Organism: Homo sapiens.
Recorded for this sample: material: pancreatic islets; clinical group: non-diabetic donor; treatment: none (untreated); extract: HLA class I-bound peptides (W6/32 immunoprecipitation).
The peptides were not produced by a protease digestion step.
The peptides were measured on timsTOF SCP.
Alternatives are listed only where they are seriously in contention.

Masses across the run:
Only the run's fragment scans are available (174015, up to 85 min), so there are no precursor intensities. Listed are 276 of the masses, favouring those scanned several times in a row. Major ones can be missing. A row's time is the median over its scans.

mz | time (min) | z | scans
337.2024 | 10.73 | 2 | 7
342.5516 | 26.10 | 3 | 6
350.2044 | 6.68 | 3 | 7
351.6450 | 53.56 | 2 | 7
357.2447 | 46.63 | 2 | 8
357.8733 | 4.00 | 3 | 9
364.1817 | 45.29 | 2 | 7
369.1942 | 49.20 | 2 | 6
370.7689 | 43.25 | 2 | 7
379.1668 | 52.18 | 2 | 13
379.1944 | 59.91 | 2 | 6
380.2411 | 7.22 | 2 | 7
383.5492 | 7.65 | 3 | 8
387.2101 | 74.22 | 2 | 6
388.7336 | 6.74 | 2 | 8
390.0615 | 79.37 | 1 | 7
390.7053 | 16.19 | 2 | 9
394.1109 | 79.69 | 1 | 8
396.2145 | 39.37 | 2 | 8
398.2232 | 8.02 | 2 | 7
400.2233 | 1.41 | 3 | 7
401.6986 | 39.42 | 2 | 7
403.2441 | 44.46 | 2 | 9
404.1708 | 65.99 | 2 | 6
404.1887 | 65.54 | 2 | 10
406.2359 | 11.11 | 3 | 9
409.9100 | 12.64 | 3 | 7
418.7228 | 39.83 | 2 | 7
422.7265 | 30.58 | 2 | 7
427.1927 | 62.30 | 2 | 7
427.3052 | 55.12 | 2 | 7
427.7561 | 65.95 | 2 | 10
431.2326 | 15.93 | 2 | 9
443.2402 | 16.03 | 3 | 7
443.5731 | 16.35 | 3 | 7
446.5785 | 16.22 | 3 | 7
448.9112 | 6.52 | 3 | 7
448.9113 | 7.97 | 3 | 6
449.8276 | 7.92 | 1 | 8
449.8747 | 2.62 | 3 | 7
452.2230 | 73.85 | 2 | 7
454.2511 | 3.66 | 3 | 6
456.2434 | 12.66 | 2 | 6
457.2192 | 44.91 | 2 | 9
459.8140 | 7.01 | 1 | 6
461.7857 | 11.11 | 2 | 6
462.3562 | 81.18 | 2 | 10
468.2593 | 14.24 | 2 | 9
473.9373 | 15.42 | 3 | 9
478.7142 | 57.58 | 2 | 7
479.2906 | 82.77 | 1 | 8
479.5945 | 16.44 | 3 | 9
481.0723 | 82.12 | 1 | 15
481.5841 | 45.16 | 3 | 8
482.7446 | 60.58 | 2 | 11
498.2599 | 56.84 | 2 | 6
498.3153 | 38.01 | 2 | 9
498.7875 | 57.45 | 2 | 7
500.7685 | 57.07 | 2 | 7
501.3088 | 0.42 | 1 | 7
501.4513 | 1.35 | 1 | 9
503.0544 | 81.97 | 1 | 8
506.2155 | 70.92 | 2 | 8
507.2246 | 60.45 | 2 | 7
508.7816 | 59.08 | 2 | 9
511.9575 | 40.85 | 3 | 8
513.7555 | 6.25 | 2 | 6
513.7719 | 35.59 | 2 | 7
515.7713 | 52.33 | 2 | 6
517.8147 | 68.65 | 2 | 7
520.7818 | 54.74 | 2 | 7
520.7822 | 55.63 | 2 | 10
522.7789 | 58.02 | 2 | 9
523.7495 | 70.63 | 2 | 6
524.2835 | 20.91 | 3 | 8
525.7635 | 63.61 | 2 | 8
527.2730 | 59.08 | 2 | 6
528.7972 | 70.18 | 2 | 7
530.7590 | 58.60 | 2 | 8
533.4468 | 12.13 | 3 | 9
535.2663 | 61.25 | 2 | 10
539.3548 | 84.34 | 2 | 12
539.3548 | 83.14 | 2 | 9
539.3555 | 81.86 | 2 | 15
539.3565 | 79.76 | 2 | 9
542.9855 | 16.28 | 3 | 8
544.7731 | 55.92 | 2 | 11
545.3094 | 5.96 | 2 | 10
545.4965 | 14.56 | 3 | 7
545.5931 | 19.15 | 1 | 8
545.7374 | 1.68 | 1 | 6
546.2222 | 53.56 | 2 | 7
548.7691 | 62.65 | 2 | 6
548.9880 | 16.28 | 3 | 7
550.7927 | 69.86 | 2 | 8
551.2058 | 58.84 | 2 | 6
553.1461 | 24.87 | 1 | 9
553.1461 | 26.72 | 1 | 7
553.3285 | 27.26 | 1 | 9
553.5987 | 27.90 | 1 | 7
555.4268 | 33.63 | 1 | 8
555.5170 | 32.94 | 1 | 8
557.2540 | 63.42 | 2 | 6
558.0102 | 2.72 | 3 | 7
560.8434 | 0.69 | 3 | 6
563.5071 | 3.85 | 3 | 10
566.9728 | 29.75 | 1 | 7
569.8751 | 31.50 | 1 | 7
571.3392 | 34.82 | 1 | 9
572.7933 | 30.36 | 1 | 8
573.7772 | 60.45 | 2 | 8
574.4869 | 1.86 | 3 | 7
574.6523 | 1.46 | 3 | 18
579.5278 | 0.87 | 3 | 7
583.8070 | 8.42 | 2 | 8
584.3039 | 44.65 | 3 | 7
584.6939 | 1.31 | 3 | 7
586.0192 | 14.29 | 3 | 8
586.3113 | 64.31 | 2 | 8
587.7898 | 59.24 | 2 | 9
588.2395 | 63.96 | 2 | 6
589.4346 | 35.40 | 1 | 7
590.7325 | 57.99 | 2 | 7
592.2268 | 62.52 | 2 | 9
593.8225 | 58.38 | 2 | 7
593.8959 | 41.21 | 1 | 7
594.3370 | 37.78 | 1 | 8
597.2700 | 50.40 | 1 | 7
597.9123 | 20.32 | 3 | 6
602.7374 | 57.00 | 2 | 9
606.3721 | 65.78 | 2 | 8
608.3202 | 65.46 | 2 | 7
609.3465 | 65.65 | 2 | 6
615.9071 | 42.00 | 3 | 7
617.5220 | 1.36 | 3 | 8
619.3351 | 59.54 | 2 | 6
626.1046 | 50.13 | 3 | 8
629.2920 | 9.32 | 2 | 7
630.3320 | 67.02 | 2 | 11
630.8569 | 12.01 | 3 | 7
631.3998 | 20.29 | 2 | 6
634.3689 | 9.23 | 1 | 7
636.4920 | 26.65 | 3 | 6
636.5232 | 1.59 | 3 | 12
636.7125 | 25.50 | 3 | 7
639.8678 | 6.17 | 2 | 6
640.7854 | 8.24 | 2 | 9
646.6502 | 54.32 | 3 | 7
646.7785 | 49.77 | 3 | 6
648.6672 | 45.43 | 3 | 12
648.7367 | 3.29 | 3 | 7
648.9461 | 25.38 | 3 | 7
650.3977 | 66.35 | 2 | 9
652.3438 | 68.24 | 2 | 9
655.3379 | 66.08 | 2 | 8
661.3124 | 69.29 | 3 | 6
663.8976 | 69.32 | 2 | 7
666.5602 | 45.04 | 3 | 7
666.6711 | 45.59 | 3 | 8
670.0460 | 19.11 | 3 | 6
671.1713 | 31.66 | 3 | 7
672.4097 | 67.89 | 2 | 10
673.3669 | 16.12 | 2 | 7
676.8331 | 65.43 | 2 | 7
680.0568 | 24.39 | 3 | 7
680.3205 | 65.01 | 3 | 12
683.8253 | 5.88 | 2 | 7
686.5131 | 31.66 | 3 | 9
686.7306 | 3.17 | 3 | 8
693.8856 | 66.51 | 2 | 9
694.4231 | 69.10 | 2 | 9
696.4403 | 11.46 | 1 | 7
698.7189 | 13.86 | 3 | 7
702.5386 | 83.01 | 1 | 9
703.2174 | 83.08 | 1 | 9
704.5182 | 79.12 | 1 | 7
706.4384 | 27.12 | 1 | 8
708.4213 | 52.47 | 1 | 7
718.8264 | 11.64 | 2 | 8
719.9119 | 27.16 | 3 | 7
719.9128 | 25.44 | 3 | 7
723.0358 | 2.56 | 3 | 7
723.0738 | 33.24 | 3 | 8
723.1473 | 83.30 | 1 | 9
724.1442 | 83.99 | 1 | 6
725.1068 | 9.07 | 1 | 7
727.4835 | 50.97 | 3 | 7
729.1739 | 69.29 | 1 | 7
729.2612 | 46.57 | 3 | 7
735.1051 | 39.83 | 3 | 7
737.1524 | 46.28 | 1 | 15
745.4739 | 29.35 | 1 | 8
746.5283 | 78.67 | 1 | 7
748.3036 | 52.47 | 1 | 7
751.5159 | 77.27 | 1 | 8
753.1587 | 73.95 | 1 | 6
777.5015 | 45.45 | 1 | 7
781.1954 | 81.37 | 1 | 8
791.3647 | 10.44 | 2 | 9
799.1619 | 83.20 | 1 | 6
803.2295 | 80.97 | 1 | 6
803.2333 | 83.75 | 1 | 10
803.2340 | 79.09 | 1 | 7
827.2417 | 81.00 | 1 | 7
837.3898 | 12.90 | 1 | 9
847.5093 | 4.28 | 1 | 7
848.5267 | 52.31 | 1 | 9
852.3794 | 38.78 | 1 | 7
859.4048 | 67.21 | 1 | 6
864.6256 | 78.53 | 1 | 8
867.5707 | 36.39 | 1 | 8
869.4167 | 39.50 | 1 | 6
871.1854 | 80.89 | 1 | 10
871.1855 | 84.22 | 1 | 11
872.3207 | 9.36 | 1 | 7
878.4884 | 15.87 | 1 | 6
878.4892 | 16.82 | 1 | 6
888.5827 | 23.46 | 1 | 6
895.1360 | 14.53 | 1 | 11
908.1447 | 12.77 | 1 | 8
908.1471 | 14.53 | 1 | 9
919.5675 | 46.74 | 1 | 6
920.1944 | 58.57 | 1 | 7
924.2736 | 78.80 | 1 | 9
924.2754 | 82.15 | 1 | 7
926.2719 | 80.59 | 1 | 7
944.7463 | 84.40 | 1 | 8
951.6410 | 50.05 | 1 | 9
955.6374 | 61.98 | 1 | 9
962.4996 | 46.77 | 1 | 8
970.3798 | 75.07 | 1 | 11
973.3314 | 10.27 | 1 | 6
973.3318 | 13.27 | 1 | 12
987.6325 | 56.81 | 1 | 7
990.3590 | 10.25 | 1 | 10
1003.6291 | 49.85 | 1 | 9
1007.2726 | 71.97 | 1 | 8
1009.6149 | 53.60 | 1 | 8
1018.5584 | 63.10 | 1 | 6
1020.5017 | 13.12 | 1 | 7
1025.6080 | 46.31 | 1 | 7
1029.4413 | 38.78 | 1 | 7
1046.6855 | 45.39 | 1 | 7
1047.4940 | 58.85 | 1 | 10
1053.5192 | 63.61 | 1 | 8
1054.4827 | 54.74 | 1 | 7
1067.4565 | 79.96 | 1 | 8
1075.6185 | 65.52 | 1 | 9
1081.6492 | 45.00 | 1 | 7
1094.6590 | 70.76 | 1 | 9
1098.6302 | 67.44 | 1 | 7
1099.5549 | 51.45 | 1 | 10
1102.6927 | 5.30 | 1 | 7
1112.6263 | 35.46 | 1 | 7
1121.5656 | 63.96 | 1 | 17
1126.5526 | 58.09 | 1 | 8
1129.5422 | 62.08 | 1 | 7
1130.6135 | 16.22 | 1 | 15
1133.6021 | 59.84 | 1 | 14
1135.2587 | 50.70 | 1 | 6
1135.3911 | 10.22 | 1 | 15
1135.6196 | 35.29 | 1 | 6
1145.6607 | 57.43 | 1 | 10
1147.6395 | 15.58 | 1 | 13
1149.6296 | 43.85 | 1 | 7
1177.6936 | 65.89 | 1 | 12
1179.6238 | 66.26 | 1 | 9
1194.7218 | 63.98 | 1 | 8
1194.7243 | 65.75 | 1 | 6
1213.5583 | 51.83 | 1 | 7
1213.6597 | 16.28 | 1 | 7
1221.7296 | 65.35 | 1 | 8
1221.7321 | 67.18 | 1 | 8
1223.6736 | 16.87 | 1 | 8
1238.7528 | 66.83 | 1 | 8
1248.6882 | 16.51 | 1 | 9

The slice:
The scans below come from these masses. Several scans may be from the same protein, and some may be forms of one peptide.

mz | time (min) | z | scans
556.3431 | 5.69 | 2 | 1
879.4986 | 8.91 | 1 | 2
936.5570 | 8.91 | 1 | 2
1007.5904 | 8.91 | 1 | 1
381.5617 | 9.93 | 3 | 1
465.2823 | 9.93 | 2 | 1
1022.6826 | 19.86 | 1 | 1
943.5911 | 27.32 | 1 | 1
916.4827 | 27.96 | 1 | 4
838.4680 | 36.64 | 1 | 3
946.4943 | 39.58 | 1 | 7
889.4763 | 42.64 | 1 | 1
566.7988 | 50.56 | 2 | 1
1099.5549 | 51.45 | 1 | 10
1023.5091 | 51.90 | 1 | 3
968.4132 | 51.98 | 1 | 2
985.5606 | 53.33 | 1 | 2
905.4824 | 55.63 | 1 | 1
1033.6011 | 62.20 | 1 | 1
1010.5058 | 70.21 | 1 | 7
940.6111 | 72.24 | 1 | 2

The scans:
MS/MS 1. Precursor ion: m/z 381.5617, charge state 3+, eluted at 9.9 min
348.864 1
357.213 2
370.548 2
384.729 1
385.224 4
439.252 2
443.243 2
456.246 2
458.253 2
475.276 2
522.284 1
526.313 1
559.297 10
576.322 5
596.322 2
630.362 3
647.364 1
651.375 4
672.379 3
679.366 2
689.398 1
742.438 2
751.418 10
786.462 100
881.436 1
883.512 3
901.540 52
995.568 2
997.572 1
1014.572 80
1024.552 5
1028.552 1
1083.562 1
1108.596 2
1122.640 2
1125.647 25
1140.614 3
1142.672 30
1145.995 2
Interpreted peaks: y4 475.28, y5 576.32, y6 689.40, y7 786.46, y9 1014.57, b3 357.21, y4-NH3 458.25, y5-NH3 559.30, y6-NH3 672.38, y7-H2O++ 384.73, y7-NH3++ 385.22, b6-NH3 651.38, p 1142.67, internal LDPI 439.25
Rank 1: KLDPITGRSR (90%)
Source protein: Heterogeneous nuclear ribonucleoprotein D0 (HNRNPD, Q14103)

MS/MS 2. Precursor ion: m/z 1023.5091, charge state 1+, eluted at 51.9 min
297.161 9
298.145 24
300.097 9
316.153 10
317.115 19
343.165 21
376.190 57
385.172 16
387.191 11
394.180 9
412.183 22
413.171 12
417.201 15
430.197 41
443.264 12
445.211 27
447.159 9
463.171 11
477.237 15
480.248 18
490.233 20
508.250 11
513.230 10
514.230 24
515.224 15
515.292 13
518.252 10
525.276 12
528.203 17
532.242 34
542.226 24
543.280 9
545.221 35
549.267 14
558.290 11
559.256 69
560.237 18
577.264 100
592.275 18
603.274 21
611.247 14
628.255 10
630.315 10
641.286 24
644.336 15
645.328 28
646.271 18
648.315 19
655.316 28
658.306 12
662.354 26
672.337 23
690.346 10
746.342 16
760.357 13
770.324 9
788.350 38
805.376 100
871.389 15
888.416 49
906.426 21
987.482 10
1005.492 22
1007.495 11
Interpreted peaks: y6 648.32, b3 376.19, b4 490.23, b5 577.26, b6 690.35, b7 805.38, b8 906.43, y3-H2O 316.15, y6-H2O 630.32, b5-H2O 559.26, b5-NH3 560.24, b6-H2O 672.34, b7-NH3 788.35, b8-H2O 888.42, a5 549.27, a6 662.35, p-H2O 1005.49, internal DNS 317.12, internal LDN 343.17, internal SLDT 417.20, internal LDNS 430.20
Rank 1: FLDNSLDTV (98%)
Source protein: Spartin (SPART, Q8N0X7)

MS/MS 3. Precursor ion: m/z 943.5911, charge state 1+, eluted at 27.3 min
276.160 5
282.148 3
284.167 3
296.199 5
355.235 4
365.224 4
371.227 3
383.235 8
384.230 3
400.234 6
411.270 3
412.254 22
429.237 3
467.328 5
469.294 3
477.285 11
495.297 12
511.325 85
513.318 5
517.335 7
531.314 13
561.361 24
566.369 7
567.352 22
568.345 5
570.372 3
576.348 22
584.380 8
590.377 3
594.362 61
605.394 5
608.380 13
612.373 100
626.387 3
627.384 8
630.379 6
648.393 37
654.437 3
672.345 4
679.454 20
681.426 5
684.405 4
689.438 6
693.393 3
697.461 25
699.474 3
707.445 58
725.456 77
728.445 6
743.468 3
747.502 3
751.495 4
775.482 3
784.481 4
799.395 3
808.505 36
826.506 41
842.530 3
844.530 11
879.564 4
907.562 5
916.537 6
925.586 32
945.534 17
Interpreted peaks: y5 561.36, y6 648.39, b3 296.20, b4 383.24, b5 511.33, b6 612.37, b7 725.46, b8 826.51, y6-H2O 630.38, b4-H2O 365.22, b6-H2O 594.36, b7-H2O 707.45, a4 355.24, a6 584.38, a7 697.46, internal PVSK 412.25, internal PVSKTI 626.39
Rank 1: VPVSKTITV (99%)
Source protein: BRCA2-interacting transcriptional repressor EMSY (EMSY, Q7Z589)

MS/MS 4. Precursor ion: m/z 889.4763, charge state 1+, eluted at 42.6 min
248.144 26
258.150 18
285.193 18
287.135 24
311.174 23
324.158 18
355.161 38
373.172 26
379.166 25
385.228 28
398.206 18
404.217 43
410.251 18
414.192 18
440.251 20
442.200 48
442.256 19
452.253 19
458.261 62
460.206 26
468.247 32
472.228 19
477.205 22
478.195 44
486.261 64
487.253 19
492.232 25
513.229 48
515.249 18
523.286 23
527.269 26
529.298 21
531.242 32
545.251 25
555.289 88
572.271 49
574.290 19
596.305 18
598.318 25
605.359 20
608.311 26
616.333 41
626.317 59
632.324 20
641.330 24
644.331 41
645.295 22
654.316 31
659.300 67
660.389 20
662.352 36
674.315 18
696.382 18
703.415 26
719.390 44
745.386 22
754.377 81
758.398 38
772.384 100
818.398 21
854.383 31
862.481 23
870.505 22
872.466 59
Interpreted peaks: y4 404.22, y6 632.32, y7 719.39, b3 258.15, b4 373.17, b5 486.26, b7 644.33, b8 772.38, b4-H2O 355.16, b5-H2O 468.25, b6-H2O 555.29, b7-H2O 626.32, b8-H2O 754.38, a5 458.26, a7 616.33, p-NH3 872.47, internal SAQ 287.14
Rank 1: GLSDISAQV (95%)
Source protein: MHC class II regulatory factor RFX1 (RFX1, P22670)

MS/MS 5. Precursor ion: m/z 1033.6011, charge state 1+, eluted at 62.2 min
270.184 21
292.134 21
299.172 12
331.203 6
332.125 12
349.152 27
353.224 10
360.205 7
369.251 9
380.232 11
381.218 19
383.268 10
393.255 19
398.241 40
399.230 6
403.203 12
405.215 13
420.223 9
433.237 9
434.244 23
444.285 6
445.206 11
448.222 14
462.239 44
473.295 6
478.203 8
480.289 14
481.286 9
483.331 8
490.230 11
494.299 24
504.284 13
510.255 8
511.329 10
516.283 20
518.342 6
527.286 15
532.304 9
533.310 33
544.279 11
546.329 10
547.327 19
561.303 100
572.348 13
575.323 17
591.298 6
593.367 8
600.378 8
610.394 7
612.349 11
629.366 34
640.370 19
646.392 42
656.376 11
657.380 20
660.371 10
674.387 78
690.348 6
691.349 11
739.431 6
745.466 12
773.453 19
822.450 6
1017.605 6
Interpreted peaks: y4 473.30, b4 504.28, b5 561.30, b6 674.39, b7 773.45, y6-H2O 640.37, b5-NH3 544.28, b6-H2O 656.38, a5 533.31, a6 646.39, a7 745.47, internal GLV 270.18, internal QGL 299.17, internal YQG 349.15, internal QGLV 398.24, internal LYQ 405.22, internal LYQG 462.24
Rank 1: VLYQGLVEI (99%)
Source protein: MHC class II regulatory factor RFX1 (RFX1, P22670)

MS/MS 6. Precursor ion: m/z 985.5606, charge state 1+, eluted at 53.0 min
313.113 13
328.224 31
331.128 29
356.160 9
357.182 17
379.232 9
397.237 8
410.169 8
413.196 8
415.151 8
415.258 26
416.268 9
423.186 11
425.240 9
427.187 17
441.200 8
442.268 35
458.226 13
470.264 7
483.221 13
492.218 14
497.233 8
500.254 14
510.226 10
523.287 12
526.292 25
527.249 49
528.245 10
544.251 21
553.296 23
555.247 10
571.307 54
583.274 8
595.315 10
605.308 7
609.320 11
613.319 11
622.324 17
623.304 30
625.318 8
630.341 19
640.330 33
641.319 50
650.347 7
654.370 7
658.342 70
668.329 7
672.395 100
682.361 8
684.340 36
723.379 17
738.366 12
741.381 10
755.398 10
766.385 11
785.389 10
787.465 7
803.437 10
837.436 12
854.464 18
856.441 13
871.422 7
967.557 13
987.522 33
Interpreted peaks: y4 415.26, b3 328.22, b4 442.27, b5 571.31, b6 658.34, b7 755.40, b8 854.46, y5-H2O 526.29, b4-NH3 425.24, b5-H2O 553.30, b6-H2O 640.33, b6-NH3 641.32, b7-NH3 738.37, b8-NH3 837.44, a6 630.34, p-H2O 967.56, internal NES-H2O 313.11, internal NES 331.13, internal INE 357.18, internal LINE 470.26, y4 M+1 416.27
Rank 1: TLINESPVL (99%)
Source protein: Platelet-derived growth factor receptor beta (PDGFRB, P09619)

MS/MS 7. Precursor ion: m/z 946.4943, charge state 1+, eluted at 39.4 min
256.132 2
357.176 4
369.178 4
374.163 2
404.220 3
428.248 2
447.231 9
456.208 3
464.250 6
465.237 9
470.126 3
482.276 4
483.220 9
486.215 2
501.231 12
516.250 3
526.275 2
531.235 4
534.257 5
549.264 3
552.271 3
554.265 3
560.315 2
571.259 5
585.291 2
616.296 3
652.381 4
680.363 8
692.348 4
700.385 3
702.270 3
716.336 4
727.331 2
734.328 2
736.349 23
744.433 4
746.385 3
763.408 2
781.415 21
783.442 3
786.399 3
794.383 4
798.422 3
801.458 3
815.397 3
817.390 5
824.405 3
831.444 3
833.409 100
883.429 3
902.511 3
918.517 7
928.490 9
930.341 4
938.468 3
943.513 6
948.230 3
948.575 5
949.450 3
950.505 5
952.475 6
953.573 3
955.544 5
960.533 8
Interpreted peaks: y4 465.24, y5 552.27, y7 736.35, y8 833.41, b7 680.36, b8 781.42, y4-H2O 447.23, y5-H2O 534.26, y8-H2O 815.40, b5-H2O 464.25, b8-H2O 763.41, p-H2O 928.49, internal PPSS 369.18
Rank 1: IPPSSPTTF (99%)
Source protein: UBA-like domain-containing protein 2 (UBALD2, Q8IYN6)

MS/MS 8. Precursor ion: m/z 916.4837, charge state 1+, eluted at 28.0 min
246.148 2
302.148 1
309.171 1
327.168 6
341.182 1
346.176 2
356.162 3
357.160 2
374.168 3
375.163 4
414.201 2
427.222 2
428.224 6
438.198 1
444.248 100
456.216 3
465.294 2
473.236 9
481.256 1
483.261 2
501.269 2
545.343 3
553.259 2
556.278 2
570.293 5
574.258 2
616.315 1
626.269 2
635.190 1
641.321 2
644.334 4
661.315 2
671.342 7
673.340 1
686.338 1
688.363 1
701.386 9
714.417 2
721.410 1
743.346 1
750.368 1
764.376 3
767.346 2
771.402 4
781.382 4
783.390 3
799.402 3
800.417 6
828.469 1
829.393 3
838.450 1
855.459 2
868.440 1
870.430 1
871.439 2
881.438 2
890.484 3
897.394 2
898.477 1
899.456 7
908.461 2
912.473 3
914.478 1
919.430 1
Interpreted peaks: y2 246.15, y4 444.25, y7 701.39, b4 374.17, b5 473.24, b6 570.29, b7 671.34, b8 799.40, y4-NH3 427.22, b4-H2O 356.16, b5-NH3 456.22, b6-NH3 553.26, b8-H2O 781.38, a4 346.18, a8 771.40, p-H2O 898.48, p-NH3 899.46, internal PTQ 327.17
Rank 1: SQTGVPTQV (99%)
Source protein: MHC class II regulatory factor RFX1 (RFX1, P22670)

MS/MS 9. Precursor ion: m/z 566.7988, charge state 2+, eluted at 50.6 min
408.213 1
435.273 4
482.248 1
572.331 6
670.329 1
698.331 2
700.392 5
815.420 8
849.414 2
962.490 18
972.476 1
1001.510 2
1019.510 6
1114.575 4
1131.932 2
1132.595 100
Interpreted peaks: y3 435.27, y4 572.33, y5 700.39, y6 815.42, y6++ 408.21, y7 962.49, b6 698.33, a6 670.33, p 1132.60
Rank 1: GLFDQHFRL (99%)
Source protein: Nischarin (NISCH, Q9Y2I1)

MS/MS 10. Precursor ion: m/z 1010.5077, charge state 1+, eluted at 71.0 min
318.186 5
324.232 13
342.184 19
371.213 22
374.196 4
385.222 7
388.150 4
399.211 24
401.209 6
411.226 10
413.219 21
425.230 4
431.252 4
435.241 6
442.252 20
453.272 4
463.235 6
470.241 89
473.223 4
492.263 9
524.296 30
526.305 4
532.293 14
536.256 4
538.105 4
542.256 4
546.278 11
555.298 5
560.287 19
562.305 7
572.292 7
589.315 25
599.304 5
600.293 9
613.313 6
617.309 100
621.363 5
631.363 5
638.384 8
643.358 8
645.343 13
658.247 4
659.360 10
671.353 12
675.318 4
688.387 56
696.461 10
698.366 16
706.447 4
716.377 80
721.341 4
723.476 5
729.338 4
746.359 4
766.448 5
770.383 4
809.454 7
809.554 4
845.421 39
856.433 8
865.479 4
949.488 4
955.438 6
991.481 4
Interpreted peaks: y7 856.43, b5 470.24, b6 617.31, b7 716.38, b8 845.42, b6-H2O 599.30, b7-H2O 698.37, a5 442.25, a6 589.32, a7 688.39, internal AFV 318.19, internal PPF 342.18, internal PPFA 413.22, internal PFAF 463.24, internal PPFAF 560.29, internal PFAFV 562.31, internal PPFAFV 659.36
Rank 1: GPPFAFVEF (70%); else PPGFAFVEF (30%)
Source protein: Serine/arginine-rich splicing factor 1 (SRSF1, Q07955), if the peptide is right

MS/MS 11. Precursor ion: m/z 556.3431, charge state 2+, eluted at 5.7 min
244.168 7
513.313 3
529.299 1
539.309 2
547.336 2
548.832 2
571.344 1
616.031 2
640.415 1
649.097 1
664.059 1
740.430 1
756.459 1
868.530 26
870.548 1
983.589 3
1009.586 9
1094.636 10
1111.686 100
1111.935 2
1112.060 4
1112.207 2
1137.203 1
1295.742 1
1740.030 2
Interpreted peaks: y2 244.17, y5 571.34, y7 756.46, y9 983.59, b6 640.42, b8 868.53, p-H2O++ 547.34, p 1111.69
Rank 1: KLNGKVIDPK (99%)
Source protein: Heterogeneous nuclear ribonucleoprotein D0 (HNRNPD, Q14103)

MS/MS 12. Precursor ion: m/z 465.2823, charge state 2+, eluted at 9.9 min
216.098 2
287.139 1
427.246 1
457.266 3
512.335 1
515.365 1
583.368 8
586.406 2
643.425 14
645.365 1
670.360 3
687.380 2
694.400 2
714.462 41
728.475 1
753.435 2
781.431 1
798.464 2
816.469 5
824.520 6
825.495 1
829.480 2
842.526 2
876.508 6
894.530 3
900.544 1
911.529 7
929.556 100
Interpreted peaks: y4 515.37, y5 586.41, y6 643.43, y7 714.46, y8 842.53, b2 216.10, b3 287.14, b7 670.36, b8 798.46, y8-NH3 825.50, b8-NH3 781.43, p 929.56
Rank 1: SQAGARVKI (99%)
Source protein: DNA dC->dU-editing enzyme APOBEC-3F (APOBEC3F, Q8IUX4)

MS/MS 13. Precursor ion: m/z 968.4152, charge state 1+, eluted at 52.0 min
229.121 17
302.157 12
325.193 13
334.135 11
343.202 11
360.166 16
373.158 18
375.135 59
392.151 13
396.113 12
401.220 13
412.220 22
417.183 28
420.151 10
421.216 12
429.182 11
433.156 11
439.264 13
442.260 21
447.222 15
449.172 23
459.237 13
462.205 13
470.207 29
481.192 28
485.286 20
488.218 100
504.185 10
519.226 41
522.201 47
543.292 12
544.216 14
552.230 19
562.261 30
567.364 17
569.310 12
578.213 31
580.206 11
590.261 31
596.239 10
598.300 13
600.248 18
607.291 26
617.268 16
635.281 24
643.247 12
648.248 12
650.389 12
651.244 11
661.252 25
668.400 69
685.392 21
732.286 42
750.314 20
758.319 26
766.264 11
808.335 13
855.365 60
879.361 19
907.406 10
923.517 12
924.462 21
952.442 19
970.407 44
Interpreted peaks: y3 334.14, y4 481.19, y5 552.23, b3 302.16, b4 417.18, b5 488.22, b6 635.28, b7 750.31, b8 879.36, b5-H2O 470.21, b6-H2O 617.27, b7-H2O 732.29, a6 607.29, internal FDE 392.15, internal IDAF 447.22, internal DAFD 449.17
Rank 1: GMIDAFDEA (99%)
Source protein: Serpin B8 (SERPINB8, P50452)

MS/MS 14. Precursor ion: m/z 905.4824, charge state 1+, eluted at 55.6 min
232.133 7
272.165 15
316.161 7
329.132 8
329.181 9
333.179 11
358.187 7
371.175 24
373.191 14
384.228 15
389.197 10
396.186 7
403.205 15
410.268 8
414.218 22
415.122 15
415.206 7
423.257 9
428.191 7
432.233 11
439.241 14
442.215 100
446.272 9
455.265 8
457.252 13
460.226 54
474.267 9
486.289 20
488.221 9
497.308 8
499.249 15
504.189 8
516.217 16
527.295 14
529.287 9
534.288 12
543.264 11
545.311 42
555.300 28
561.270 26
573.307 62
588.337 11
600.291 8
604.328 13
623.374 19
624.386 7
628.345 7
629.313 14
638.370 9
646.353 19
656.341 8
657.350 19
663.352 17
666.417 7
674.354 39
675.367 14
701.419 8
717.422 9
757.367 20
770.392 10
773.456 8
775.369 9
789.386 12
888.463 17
Interpreted peaks: y2 232.13, y3 333.18, y4 446.27, y6 604.33, y7 717.42, b4 389.20, b5 460.23, b6 573.31, b7 674.35, b4-H2O 371.18, b5-H2O 442.22, b6-H2O 555.30, b7-H2O 656.34, b8-H2O 770.39, a5 432.23, a6 545.31, p-NH3 888.46, internal LSA 272.17, internal ITN 329.18, internal MLSA 403.21, b7 M+1 675.37
Rank 1: GMLSAITNV (98%)
Source protein: Protein NOXP20 (FAM114A1, Q8IWE2)

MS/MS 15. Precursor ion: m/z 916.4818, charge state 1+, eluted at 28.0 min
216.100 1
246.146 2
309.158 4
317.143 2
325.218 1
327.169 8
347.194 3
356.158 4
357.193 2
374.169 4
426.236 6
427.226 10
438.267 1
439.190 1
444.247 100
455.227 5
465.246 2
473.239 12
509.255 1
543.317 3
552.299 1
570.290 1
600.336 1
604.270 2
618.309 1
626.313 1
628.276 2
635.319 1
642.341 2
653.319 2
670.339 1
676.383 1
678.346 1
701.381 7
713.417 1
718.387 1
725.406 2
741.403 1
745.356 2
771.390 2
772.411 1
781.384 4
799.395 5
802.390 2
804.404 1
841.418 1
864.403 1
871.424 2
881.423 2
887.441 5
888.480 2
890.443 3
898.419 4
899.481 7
The same precursor as scan 8 and at about the same time. Shared peaks include scan 8's b4, b5, b6, b8, y2, y4 and y7.
Interpreted peaks: y2 246.15, y3 347.19, y4 444.25, y5 543.32, y6 600.34, y7 701.38, b2 216.10, b3 317.14, b4 374.17, b5 473.24, b6 570.29, b8 799.40, y4-H2O 426.24, y4-NH3 427.23, b4-H2O 356.16, b5-H2O 455.23, b7-H2O 653.32, b8-H2O 781.38, internal PTQ-H2O 309.16, internal PTQ 327.17
Rank 1: SQTGVPTQV (99%)
Source protein: MHC class II regulatory factor RFX1 (RFX1, P22670)

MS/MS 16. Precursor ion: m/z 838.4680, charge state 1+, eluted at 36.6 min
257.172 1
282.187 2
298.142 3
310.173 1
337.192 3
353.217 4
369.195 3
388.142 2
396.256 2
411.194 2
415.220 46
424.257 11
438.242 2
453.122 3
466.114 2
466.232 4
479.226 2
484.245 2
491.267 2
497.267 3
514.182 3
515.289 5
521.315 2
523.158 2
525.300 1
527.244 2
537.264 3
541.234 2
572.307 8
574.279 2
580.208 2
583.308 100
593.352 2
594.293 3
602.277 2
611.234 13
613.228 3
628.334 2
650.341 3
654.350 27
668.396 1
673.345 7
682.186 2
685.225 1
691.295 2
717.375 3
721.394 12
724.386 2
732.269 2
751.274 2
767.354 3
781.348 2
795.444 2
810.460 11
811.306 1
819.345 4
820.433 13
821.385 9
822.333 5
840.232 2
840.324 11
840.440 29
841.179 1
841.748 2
Interpreted peaks: y4 415.22, y6 583.31, y7 654.35, b4 353.22, b5 424.26, b6 521.32, b8 721.39, a5 396.26, internal LAP 282.19, internal PAE 298.14, internal APAP 337.19, internal PAPAE 466.23
Rank 1: ALAPAPAEV (99%)
Source protein: Nischarin (NISCH, Q9Y2I1)

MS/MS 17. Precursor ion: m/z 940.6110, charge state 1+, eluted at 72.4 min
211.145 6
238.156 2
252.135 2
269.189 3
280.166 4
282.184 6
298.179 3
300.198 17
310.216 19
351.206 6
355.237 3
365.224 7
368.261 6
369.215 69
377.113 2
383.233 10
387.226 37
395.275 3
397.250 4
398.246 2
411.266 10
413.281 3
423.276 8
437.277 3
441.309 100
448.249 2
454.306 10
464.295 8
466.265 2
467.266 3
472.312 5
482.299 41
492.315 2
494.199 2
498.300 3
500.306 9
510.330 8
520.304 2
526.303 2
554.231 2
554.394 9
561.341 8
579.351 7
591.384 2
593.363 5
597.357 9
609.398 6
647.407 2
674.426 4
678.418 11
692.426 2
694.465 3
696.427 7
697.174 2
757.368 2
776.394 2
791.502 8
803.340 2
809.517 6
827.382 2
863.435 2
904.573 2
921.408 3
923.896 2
Interpreted peaks: y4 441.31, y5 554.39, b3 300.20, b4 387.23, b5 500.31, b6 597.36, b7 696.43, b8 809.52, b4-H2O 369.22, b5-H2O 482.30, b6-H2O 579.35, b7-H2O 678.42, b8-H2O 791.50, a5 472.31, internal LP 211.15, internal SLP-H2O 280.17, internal SLP 298.18, internal LPV 310.22, internal SLPV 397.25, internal SLPV M+1 398.25
Rank 1: VLSSLPVLL (85%); else SLVSIPLVI (5%)

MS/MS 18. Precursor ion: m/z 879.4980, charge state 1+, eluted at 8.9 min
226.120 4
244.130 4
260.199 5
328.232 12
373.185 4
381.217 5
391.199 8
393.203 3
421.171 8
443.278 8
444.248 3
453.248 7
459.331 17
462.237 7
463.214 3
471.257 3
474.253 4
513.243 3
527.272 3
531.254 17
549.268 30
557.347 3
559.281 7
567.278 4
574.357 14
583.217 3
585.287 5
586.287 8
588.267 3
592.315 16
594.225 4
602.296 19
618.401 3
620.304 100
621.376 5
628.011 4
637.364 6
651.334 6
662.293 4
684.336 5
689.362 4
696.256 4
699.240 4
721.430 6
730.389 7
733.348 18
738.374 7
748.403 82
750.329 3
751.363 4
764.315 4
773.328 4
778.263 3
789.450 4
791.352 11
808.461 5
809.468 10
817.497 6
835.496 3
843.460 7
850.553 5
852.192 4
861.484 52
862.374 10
Interpreted peaks: y2 260.20, y4 459.33, y5 574.36, y6 721.43, y7 808.46, b4 421.17, b5 549.27, b6 620.30, b7 748.40, b5-H2O 531.25, b6-H2O 602.30, b7-H2O 730.39, a6 592.32, p-H2O 861.48, internal DK 244.13, internal KAK 328.23, internal FDK 391.20, internal FDKA 462.24
Rank 1: ASFDKAKL (99%)
Source protein: Thymosin beta-10 (TMSB10, P63313)

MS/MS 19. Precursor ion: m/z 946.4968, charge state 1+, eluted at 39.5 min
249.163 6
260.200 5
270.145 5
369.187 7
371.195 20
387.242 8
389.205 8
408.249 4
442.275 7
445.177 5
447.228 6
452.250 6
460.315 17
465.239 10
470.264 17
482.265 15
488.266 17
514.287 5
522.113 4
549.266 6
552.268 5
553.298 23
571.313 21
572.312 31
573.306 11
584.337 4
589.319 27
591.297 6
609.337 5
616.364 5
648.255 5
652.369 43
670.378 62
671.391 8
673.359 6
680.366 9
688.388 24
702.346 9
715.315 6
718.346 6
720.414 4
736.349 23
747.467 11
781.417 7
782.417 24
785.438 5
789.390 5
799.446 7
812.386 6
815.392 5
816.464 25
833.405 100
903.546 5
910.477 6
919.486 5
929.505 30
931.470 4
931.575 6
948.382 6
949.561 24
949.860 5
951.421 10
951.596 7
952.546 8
The same precursor as scan 7 and at about the same time. The peaks in common include that scan's b7, b8, y4, y5, y7 and y8.
Interpreted peaks: y4 465.24, y5 552.27, y7 736.35, y8 833.41, b5 482.27, b7 680.37, b8 781.42, y4-H2O 447.23, y7-H2O 718.35, y8-H2O 815.39, a7 652.37
Rank 1: IPPSSPTTF (99%)
Source protein: UBA-like domain-containing protein 2 (UBALD2, Q8IYN6)

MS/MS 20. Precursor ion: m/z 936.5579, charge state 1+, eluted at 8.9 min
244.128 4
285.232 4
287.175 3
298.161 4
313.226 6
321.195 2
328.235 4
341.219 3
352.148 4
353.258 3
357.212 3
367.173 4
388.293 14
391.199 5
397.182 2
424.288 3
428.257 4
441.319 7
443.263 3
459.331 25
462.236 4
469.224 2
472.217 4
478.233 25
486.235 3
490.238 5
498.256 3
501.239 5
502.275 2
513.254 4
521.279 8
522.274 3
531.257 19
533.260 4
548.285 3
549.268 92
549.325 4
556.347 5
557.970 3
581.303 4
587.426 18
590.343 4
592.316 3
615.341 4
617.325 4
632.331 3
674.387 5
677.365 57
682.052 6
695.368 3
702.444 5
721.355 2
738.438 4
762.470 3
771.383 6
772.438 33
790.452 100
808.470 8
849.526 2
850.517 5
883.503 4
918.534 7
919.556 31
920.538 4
Interpreted peaks: y3 388.29, y4 459.33, y5 587.43, y6 702.44, y7 849.53, b4 478.23, b5 549.27, b6 677.37, b7 790.45, y4-H2O 441.32, b5-H2O 531.26, b7-H2O 772.44, a5 521.28, p-H2O 918.53, internal DK 244.13, internal AKL 313.23, internal KAK 328.24, internal FDK 391.20, internal DKAK 443.26, internal FDKA 462.24, a5 M+1 522.27
Rank 1: SFDKAKLK (99%)
Source protein: Thymosin beta-10 (TMSB10, P63313)

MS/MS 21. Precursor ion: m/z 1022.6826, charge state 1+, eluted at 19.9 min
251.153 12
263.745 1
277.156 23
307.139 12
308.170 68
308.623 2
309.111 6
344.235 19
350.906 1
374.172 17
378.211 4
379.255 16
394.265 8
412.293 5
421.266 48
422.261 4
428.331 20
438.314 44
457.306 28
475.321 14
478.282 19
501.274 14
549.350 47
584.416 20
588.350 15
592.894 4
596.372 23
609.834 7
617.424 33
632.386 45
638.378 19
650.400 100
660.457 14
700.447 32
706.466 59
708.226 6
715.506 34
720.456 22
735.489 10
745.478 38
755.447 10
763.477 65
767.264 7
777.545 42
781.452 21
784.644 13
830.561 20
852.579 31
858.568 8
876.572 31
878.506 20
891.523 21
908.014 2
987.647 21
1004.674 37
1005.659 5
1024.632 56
Interpreted peaks: y6 715.51, y7 852.58, b3 308.17, b4 421.27, b5 549.35, b6 650.40, b7 763.48, b8 876.57, y4-NH3 457.31, y5-H2O 584.42, b6-H2O 632.39, b7-H2O 745.48, b8-H2O 858.57, a7 735.49, p-H2O 1004.67, p-NH3 1005.66, internal HL 251.15
Rank 1: AVHLKTLLK (99%)
Source protein: Proline-rich nuclear receptor coactivator 1 (PNRC1, Q12796)

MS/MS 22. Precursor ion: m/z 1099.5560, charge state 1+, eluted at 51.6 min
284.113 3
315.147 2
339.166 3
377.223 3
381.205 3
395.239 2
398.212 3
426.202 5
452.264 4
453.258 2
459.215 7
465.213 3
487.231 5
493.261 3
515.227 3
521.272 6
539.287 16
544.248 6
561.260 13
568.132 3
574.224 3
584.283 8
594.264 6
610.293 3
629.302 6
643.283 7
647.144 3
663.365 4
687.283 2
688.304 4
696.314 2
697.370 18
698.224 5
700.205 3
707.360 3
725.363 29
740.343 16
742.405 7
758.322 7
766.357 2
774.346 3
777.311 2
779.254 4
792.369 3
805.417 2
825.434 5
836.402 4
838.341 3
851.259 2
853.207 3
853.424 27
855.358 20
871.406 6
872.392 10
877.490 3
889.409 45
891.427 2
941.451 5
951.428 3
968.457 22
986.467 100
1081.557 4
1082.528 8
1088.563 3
Interpreted peaks: y4 561.26, y7 792.37, y8 889.41, y9 986.47, b4 395.24, b5 452.26, b6 539.29, b7 725.36, b8 853.42, b9 968.46, y6-NH3 688.30, y7-H2O 774.35, y8-H2O 871.41, y8-NH3 872.39, b6-H2O 521.27, b7-H2O 707.36, b8-NH3 836.40, b9-NH3 951.43, a7 697.37, a8 825.43, p-H2O 1081.56, p-NH3 1082.53, internal WQ 315.15, internal PPSG 339.17, internal PPSGS 426.20, internal PSGSW 515.23, internal PSGSWQ 643.28
Rank 1: LPPSGSWQDL (99%)
Source protein: Serine/arginine-rich splicing factor 1 (SRSF1, Q07955) (or a close relative)

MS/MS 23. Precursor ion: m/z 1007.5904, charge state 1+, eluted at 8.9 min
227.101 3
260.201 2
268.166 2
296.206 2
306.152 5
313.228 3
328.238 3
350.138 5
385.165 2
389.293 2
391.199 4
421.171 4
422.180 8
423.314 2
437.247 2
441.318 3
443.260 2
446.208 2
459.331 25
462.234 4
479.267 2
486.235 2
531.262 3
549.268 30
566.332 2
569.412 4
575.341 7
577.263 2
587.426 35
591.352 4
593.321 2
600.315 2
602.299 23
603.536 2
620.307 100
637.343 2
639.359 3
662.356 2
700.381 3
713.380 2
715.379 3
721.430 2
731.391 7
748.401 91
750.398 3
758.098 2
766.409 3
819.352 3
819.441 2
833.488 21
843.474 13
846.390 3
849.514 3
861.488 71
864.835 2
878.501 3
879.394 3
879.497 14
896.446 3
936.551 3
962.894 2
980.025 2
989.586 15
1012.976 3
Compared with scan 20, the neutral mass is about 71.03 Da heavier. Shared peaks include that scan's y4, y5 and y7. Shifted by that mass: scan 20's b4 to 549.27 (b5 here), b5 to 620.31 (b6 here), b6 to 748.40 (b7 here), b7 to 861.49 (b8 here).
Interpreted peaks: y2 260.20, y4 459.33, y5 587.43, y7 849.51, y8 936.55, b4 421.17, b5 549.27, b6 620.31, b7 748.40, b8 861.49, y4-H2O 441.32, b5-H2O 531.26, b6-H2O 602.30, b8-H2O 843.47, a8 833.49, p-H2O 989.59, internal AKL 313.23, internal KAK 328.24, internal SFD 350.14, internal FDK 391.20, internal DKAK 443.26, internal FDKA 462.23
Rank 1: ASFDKAKLK (99%)
Source protein: Thymosin beta-10 (TMSB10, P63313)

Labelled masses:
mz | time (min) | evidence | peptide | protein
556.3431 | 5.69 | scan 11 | KLNGKVIDPK | HNRNPD
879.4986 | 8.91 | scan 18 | ASFDKAKL | TMSB10
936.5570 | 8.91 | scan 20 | SFDKAKLK | TMSB10
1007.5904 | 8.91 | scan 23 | ASFDKAKLK | TMSB10
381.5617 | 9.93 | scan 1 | KLDPITGRSR | HNRNPD
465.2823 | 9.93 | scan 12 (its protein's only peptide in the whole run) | SQAGARVKI | APOBEC3F (rests on one peptide)
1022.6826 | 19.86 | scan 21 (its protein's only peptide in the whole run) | AVHLKTLLK | PNRC1 (rests on one peptide)
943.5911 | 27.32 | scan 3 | VPVSKTITV | EMSY
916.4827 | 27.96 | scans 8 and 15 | SQTGVPTQV | RFX1
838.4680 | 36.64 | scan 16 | ALAPAPAEV | NISCH
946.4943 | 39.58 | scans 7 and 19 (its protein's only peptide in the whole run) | IPPSSPTTF | UBALD2 (rests on one peptide)
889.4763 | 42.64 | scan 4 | GLSDISAQV | RFX1
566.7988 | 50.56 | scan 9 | GLFDQHFRL | NISCH
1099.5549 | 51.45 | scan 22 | LPPSGSWQDL | SRSF1 (or a close relative)
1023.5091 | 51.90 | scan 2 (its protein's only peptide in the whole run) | FLDNSLDTV | SPART (rests on one peptide)
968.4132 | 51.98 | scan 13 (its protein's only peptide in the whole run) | GMIDAFDEA | SERPINB8 (rests on one peptide)
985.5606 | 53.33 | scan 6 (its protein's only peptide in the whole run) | TLINESPVL | PDGFRB (rests on one peptide)
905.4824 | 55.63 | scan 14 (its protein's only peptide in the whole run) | GMLSAITNV | FAM114A1 (rests on one peptide)
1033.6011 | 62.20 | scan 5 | VLYQGLVEI | RFX1
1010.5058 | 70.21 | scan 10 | GPPFAFVEF (uncertain) | SRSF1, if the peptide is right
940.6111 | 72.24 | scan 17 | VLSSLPVLL | -

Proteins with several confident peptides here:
- Scans 1 and 11: 2 peptides of Heterogeneous nuclear ribonucleoprotein D0 (HNRNPD, Q14103). These scans cover residues 129-138 and 161-170 of its 355 residues.
- Scans 4, 5, 8 and 15: 3 peptides of MHC class II regulatory factor RFX1 (RFX1, P22670). These scans cover residues 126-134, 562-570 and 686-694 of its 979 residues.
- Scans 9 and 16: 2 peptides of Nischarin (NISCH, Q9Y2I1). These scans cover residues 1050-1058 and 1238-1246 of its 1504 residues.
- Scans 18, 20 and 23: 3 peptides of Thymosin beta-10 (TMSB10, P63313). These scans cover residues 11-19 of its 44 residues.